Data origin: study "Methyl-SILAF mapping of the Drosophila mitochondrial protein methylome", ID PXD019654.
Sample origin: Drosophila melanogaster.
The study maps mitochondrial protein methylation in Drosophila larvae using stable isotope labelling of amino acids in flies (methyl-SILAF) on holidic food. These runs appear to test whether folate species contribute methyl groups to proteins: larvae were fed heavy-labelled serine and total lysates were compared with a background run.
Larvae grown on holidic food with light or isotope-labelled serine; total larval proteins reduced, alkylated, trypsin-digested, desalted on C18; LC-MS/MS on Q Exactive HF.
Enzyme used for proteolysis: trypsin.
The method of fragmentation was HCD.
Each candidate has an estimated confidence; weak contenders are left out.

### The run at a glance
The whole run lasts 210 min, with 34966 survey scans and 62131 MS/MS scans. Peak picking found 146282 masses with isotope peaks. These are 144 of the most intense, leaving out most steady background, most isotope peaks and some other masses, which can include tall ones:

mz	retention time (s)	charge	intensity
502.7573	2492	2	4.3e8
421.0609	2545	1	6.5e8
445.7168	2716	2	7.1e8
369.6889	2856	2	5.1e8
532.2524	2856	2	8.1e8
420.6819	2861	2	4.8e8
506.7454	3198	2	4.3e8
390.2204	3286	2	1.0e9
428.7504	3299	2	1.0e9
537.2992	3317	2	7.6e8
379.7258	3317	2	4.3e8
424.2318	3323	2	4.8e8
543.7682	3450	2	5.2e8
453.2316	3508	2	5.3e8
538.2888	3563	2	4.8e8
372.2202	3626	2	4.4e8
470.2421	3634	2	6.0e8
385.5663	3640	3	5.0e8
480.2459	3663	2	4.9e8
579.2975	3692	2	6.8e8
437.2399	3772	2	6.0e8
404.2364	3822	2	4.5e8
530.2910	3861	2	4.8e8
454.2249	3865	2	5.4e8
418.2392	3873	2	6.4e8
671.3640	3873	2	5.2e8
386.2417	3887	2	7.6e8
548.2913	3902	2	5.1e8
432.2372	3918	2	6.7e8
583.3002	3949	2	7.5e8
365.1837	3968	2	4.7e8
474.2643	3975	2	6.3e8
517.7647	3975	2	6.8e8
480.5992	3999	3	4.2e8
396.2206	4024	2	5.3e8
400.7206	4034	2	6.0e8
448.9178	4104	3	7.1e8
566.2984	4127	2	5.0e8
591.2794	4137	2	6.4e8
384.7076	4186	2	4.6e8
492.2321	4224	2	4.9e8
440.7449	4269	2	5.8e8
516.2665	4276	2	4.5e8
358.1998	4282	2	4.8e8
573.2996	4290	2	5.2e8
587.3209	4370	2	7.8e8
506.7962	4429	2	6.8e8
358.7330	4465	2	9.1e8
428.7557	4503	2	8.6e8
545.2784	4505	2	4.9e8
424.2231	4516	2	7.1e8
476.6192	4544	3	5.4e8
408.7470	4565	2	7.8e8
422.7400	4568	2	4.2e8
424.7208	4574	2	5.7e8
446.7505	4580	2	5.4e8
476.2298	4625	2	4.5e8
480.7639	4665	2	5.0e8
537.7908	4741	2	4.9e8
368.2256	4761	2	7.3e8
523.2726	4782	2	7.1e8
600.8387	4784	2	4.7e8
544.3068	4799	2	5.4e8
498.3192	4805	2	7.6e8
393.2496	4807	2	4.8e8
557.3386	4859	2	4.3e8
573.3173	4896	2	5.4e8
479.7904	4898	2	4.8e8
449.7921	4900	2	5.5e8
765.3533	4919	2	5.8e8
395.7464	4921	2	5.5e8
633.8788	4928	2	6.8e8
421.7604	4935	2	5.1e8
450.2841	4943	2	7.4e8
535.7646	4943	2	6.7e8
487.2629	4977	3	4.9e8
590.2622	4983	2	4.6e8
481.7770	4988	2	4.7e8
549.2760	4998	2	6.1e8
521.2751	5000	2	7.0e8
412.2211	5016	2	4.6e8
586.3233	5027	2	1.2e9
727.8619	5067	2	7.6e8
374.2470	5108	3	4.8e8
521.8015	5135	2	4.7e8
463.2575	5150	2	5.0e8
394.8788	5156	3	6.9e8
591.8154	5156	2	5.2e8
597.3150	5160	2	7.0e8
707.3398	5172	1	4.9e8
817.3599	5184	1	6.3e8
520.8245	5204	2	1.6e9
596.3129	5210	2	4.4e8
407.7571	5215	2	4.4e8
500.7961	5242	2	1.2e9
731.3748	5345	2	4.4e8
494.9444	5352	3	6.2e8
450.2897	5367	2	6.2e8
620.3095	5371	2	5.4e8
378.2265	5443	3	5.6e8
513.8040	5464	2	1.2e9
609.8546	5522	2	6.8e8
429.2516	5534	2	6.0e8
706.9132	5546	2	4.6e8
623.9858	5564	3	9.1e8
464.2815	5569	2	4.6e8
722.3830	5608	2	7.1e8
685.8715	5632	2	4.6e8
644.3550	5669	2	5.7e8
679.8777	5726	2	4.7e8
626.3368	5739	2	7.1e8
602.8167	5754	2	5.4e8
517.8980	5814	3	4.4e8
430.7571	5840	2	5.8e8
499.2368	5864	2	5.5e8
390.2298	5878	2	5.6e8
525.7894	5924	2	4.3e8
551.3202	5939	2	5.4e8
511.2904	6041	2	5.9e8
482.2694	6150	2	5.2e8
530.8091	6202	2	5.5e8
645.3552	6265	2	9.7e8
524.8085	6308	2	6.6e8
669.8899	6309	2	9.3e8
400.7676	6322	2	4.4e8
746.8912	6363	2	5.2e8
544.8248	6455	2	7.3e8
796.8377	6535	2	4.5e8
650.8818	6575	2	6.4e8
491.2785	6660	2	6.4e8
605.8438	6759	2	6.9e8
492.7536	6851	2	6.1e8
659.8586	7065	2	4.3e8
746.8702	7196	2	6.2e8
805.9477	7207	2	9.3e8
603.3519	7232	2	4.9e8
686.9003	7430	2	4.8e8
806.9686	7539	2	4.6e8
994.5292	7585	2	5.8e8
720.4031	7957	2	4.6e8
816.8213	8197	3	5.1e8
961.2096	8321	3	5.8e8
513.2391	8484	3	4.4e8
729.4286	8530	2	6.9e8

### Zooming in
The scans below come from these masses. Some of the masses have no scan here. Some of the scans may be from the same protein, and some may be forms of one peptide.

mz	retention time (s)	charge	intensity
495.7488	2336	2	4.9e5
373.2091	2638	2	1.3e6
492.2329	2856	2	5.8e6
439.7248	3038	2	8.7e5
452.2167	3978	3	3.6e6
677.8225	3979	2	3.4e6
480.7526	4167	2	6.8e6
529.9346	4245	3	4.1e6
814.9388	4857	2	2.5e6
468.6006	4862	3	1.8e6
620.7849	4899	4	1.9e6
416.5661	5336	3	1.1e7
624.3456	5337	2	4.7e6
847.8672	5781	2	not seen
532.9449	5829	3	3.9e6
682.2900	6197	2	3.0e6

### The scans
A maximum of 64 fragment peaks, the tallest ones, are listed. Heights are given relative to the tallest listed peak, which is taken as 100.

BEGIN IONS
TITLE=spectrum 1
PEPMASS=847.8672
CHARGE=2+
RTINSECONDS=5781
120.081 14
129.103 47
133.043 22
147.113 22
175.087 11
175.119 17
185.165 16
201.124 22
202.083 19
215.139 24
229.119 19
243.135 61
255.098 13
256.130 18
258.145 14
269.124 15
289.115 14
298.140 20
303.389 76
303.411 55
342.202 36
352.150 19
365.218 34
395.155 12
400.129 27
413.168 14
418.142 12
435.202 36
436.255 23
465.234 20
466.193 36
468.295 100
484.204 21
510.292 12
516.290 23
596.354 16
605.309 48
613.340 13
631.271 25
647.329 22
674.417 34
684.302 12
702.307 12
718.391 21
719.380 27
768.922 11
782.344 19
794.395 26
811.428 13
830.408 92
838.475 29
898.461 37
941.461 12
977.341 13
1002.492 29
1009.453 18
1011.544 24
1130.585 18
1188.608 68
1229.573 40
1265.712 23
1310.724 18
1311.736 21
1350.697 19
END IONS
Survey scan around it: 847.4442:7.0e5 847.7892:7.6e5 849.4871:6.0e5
Assigned peaks: none
Possible identities: no reliable match

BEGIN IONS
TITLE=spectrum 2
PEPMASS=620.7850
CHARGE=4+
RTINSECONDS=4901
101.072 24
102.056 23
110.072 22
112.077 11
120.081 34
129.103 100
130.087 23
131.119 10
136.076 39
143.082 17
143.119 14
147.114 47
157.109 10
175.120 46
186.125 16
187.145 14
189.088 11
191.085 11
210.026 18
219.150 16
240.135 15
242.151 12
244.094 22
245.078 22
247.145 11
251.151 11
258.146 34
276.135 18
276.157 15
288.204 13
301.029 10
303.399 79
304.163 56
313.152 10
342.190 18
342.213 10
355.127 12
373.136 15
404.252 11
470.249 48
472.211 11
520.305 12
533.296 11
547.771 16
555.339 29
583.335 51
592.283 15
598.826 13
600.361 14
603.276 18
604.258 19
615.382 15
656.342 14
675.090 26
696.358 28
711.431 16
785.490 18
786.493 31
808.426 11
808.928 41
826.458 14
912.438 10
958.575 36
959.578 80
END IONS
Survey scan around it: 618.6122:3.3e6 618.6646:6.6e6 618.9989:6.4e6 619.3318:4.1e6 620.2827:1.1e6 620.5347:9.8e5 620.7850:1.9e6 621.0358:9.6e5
Assigned peaks: none
Possible identities: unidentified

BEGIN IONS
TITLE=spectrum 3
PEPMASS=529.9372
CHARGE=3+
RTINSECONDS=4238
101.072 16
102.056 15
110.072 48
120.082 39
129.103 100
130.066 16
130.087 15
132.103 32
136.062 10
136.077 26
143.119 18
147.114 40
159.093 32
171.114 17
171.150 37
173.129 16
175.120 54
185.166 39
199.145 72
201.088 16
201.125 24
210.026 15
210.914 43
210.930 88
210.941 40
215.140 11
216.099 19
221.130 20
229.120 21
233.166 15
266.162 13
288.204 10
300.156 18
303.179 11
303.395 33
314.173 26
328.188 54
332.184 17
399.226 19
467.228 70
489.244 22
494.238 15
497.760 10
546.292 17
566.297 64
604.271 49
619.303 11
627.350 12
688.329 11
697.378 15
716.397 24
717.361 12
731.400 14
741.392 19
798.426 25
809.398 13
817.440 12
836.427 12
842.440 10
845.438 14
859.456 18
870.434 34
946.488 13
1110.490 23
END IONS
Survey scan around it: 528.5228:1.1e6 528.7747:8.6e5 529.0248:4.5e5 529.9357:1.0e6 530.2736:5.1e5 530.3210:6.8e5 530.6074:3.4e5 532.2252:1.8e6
Assigned peaks: 175.120 -> y_1+, 467.228 -> y_3+, 566.297 -> y_4+, 809.398 -> y_6+, 1110.490 -> y_9+, 688.329 -> y_11++, 836.427 -> b_8+, 185.166 -> a_2+, 102.056 -> imm(E), 110.072 -> imm(H), 136.077 -> imm(Y), 159.093 -> imm(W)
Possible identities: {"LVHKGEDGWVYER": 0.99}

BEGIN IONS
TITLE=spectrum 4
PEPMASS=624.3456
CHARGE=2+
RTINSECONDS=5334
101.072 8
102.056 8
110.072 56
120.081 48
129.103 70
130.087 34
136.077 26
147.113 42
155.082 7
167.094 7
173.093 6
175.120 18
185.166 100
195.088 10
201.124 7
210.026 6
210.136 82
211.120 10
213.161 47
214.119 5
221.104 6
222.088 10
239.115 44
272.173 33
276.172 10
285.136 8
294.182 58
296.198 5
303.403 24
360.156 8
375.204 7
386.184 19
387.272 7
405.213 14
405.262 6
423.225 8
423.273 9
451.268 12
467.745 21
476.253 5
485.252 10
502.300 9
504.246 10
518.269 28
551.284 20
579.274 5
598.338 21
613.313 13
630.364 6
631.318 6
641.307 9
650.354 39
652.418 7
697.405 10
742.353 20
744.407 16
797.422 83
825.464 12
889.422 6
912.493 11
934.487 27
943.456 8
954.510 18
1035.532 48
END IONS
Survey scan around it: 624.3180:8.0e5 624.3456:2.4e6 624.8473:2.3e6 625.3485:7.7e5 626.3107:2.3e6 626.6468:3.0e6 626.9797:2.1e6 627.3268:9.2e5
Assigned peaks: 147.113 -> y_1+, 294.182 -> y_2+, 423.225 -> y_3+, 551.284 -> y_4+, 650.354 -> y_5+, 797.422 -> y_6+, 934.487 -> y_7+, 467.745 -> y_7++, 1035.532 -> y_8+, 518.269 -> y_8++, 213.161 -> b_2+, 451.268 -> b_4+, 598.338 -> b_5+, 697.405 -> b_6+, 825.464 -> b_7+, 954.510 -> b_8+, 129.103 -> y_1-H2O+, 130.087 -> y_1-NH3+, 276.172 -> y_2-H2O+, 405.213 -> y_3-H2O+, 296.198 -> b_3-H2O+, 185.166 -> a_2+, 423.273 -> a_4+, 201.124 -> int VT, 211.120 -> int TH-CO, 221.104 -> int TH-H2O, 239.115 -> int TH, 285.136 -> int HF, 375.204 -> int FVQ, 386.184 -> int THF, 485.252 -> int VTHF, 504.246 -> int FVQE, 101.072 -> imm(Q), 102.056 -> imm(E), 110.072 -> imm(H), 120.081 -> imm(F)
Possible identities: {"LVTHFVQEFK": 0.99}

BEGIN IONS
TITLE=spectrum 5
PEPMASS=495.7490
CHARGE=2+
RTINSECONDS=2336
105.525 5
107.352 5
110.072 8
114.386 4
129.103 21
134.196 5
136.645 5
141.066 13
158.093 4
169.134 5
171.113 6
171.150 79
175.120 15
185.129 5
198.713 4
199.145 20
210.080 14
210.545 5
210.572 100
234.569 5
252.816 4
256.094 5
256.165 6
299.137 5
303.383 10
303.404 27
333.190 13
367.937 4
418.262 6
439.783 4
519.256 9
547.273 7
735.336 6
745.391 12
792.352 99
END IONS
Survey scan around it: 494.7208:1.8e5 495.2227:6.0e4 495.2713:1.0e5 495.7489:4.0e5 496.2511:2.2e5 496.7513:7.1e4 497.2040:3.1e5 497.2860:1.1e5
Assigned peaks: 175.120 -> y_1+, 333.190 -> y_3+, 519.256 -> y_5+, 735.336 -> y_7+, 792.352 -> y_8+, 199.145 -> b_2+, 256.165 -> b_3+, 158.093 -> y_1-NH3+, 171.150 -> a_2+
Possible identities: {"VVGSEADTGR": 0.99}

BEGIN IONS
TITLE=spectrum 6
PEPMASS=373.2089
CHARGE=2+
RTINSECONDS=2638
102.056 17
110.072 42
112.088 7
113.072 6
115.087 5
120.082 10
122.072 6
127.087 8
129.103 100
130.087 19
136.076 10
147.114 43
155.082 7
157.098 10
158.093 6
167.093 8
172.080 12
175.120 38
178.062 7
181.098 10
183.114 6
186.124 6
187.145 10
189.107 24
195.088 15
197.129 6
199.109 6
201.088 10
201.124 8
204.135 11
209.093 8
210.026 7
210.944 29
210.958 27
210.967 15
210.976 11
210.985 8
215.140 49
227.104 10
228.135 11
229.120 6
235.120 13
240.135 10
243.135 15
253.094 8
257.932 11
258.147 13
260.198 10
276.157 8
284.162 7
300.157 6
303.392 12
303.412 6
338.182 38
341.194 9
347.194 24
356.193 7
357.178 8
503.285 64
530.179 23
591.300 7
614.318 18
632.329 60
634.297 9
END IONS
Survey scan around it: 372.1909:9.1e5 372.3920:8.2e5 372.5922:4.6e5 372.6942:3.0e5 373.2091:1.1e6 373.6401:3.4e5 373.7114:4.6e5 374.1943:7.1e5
Assigned peaks: 147.114 -> y_1+, 276.157 -> y_2+, 347.194 -> y_3+, 503.285 -> y_5+, 632.329 -> y_6+, 243.135 -> b_2+, 300.157 -> b_3+, 129.103 -> y_1-H2O+, 130.087 -> y_1-NH3+, 258.147 -> y_2-H2O+, 614.318 -> y_6-H2O+, 215.140 -> a_2+, 228.135 -> int GVA, 357.178 -> int EGVA, 102.056 -> imm(E)
Possible identities: {"IEGVAEK": 0.99}

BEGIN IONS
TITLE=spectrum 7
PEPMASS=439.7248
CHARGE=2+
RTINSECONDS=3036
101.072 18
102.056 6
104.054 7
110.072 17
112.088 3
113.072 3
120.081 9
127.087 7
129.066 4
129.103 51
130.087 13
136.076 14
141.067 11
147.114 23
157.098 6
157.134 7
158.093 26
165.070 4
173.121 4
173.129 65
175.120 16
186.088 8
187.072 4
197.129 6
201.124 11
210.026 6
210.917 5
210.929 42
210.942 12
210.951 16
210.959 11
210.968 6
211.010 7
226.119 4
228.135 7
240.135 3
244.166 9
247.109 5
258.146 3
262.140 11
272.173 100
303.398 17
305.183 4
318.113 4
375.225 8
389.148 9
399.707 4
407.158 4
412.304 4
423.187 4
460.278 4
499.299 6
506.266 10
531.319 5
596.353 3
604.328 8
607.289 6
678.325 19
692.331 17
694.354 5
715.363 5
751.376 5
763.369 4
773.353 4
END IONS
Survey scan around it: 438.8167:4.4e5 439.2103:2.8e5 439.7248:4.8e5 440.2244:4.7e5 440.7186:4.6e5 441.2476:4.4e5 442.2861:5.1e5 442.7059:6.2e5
Assigned peaks: none
Possible identities: no peptide assigned

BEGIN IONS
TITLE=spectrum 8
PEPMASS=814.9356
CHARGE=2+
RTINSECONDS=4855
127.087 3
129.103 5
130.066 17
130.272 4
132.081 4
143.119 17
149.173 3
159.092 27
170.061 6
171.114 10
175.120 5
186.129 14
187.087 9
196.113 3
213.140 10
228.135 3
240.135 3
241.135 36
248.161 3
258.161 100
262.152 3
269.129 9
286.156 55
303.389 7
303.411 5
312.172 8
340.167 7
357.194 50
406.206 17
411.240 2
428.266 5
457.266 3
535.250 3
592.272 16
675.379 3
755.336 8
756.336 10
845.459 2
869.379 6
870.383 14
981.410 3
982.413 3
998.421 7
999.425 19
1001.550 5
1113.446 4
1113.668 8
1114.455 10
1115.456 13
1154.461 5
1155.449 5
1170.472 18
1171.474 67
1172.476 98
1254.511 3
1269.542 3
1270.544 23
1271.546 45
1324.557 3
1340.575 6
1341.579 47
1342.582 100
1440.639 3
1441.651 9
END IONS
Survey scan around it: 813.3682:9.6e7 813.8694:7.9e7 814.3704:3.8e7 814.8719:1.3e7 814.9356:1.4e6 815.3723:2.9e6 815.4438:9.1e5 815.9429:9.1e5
Assigned peaks: none
Possible identities: none found
Several fragments fit a peptide of similar m/z: WVAVGDENYGEGSSR (2+), giving 175.120 -> y_1+, 262.152 -> y_2+, 286.156 -> b_2+, 357.194 -> b_3+, 406.206 -> y_4+, 535.250 -> y_5+, 592.272 -> y_6+, 755.336 -> y_7+, 869.379 -> y_8+, 998.421 -> y_9+, 1113.446 -> y_10+, 1170.472 -> y_11+, 1269.542 -> y_12+, 1340.575 -> y_13+

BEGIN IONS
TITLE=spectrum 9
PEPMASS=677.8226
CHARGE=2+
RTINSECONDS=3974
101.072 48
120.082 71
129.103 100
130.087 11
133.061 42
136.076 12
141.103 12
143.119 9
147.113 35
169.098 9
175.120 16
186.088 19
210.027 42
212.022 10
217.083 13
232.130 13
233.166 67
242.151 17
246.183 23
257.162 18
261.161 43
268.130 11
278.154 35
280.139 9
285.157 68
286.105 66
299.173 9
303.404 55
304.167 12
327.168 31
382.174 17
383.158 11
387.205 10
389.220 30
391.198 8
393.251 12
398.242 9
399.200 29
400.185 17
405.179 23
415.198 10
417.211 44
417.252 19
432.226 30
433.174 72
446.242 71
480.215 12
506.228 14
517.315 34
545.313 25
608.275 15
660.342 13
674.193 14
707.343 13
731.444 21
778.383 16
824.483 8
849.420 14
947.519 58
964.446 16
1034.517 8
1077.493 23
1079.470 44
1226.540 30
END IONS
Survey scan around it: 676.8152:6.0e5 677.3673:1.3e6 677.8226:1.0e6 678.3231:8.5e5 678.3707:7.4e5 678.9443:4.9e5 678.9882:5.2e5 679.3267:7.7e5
Assigned peaks: 147.113 -> y_1+, 278.154 -> y_2+, 480.215 -> y_4+, 608.275 -> y_5+, 707.343 -> y_6+, 778.383 -> y_7+, 849.420 -> y_8+, 964.446 -> y_9+, 1079.470 -> y_10+, 1226.540 -> y_11+, 391.198 -> b_3+, 506.228 -> b_4+, 1077.493 -> b_10+, 129.103 -> y_1-H2O+, 130.087 -> y_1-NH3+, 242.151 -> int AAV, 299.173 -> int AVQ, 101.072 -> imm(Q), 120.082 -> imm(F)
Possible identities: {"KFDDAAVQSDMK": 0.99}

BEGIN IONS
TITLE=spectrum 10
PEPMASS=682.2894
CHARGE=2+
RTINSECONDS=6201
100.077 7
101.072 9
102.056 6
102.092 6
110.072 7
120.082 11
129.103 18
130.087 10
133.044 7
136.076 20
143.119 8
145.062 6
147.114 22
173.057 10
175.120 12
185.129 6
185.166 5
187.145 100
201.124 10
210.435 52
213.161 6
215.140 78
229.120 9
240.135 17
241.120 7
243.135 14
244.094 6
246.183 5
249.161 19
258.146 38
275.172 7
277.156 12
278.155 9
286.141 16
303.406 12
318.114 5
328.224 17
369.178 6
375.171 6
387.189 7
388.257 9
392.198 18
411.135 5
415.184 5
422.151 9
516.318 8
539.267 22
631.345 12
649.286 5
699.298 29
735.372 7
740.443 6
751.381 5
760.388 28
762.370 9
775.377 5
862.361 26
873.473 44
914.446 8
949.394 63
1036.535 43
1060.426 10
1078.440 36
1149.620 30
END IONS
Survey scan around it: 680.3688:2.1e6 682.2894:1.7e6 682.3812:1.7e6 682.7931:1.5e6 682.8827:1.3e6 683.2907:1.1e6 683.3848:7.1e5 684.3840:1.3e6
Assigned peaks: 147.114 -> y_1+, 278.155 -> y_2+, 392.198 -> y_3+, 539.267 -> y_4+, 699.298 -> y_5+, 862.361 -> y_6+, 949.394 -> y_7+, 1078.440 -> y_8+, 173.057 -> b_2+, 286.141 -> b_3+, 415.184 -> b_4+, 129.103 -> y_1-H2O+, 130.087 -> y_1-NH3+, 375.171 -> y_3-NH3+, 1060.426 -> y_8-H2O+, 145.062 -> a_2+, 258.146 -> a_3+, 387.189 -> a_4+, 411.135 -> int SYC(cam), 422.151 -> int C(cam)FN, 102.056 -> imm(E), 120.082 -> imm(F), 133.044 -> imm(C(cam)), 136.076 -> imm(Y)
Possible identities: {"N(deam)GLESYC(cam)FNMK": 0.98}

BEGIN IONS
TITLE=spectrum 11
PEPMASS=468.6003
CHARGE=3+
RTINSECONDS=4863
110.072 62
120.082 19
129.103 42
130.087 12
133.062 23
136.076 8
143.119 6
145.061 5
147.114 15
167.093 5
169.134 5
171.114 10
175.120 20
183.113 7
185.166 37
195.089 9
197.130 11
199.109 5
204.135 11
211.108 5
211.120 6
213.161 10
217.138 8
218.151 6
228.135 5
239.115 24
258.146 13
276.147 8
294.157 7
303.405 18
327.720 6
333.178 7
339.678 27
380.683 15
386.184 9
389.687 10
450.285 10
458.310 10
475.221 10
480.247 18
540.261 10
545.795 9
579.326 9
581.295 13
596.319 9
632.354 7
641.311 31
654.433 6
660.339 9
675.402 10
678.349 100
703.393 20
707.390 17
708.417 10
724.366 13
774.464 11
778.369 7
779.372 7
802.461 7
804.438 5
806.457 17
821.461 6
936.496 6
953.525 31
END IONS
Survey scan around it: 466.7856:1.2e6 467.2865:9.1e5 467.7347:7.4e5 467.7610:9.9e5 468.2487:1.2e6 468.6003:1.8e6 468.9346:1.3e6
Against scan 4, this peptide measures about 156.10 Da heavier. The peaks in common include scan 4's b_2+. Shifted by that mass: that scan's y_2+ to 450.285 (y_3+ here), y_3+ to 579.326 (y_4+ here), y_4+ to 707.390 (y_5+ here), y_5+ to 806.457 (y_6+ here), y_6+ to 953.525 (y_7+ here).
Assigned peaks: 175.120 -> y_1+, 450.285 -> y_3+, 579.326 -> y_4+, 707.390 -> y_5+, 806.457 -> y_6+, 953.525 -> y_7+, 545.795 -> y_8++, 596.319 -> y_9++, 213.161 -> b_2+, 936.496 -> b_8-H2O+, 185.166 -> a_2+, 386.184 -> int THF, 110.072 -> imm(H), 120.082 -> imm(F)
Possible identities: {"LVTHFVQEFKR": 0.99}
Probably mixed in: SGLPTFEGK (2+), giving 145.061 -> b_2+, 147.114 -> y_1+, 204.135 -> y_2+, 258.146 -> b_3+, 333.178 -> y_3+, 480.247 -> y_4+, 581.295 -> y_5+, 678.349 -> y_6+

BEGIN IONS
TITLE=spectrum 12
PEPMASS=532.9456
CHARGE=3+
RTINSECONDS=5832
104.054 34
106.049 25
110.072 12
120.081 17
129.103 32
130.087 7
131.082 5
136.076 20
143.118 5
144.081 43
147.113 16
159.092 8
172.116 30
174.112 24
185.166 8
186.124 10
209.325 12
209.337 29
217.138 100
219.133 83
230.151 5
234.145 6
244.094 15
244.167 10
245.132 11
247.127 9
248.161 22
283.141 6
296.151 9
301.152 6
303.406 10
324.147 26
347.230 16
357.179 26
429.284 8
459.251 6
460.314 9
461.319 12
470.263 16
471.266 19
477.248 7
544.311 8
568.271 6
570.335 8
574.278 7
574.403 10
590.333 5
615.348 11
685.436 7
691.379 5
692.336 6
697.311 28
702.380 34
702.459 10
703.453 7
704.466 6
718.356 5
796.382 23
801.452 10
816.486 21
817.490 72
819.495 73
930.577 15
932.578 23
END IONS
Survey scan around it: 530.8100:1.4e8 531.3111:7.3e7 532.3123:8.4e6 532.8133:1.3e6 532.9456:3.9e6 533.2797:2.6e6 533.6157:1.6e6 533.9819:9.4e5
Assigned peaks: 147.113 -> y_1+, 244.167 -> y_2+, 429.284 -> y_4+, 544.311 -> y_5+, 615.348 -> y_6+, 702.380 -> y_7+, 801.452 -> y_8+, 324.147 -> b_2+, 568.271 -> b_4+, 697.311 -> b_5+, 796.382 -> b_6+, 129.103 -> y_1-H2O+, 130.087 -> y_1-NH3+, 296.151 -> a_2+, 110.072 -> imm(H), 120.081 -> imm(F), 159.092 -> imm(W)
Possible identities: {"HWPFEVVSADGKPK": 0.99}

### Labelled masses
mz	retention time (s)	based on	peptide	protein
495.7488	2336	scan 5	VVGSEADTGR	Zasp66
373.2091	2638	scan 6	IEGVAEK	sgll
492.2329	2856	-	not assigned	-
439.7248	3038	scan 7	not assigned	-
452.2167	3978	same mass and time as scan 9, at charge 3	KFDDAAVQSDMK	Hsc70-4
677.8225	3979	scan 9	KFDDAAVQSDMK	Hsc70-4
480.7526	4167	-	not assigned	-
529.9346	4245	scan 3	LVHKGEDGWVYER	sgll
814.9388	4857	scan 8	not assigned	-
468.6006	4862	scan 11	LVTHFVQEFKR	Hsc70-4
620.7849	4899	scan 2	not assigned	-
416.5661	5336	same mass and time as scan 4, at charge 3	LVTHFVQEFK	Hsc70-4
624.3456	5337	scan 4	LVTHFVQEFK	Hsc70-4
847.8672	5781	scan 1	not assigned	-
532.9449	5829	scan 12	HWPFEVVSADGKPK	Hsc70-4
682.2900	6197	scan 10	N(deam)GLESYC(cam)FNMK	Hsc70-4

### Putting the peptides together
- Scans 3 and 6: 2 peptides of pyridoxal 5'-phosphate synthase (sgll, Q9VHZ5). These scans cover residues 127-133 and 231-243 of its 246 residues.
- Scans 4, 9, 10, 11 and 12: 5 peptides of Heat shock 70 kDa protein cognate 4 (Hsc70-4, P11147). These scans cover residues 77-102, 237-247 and 540-550 of its 651 residues.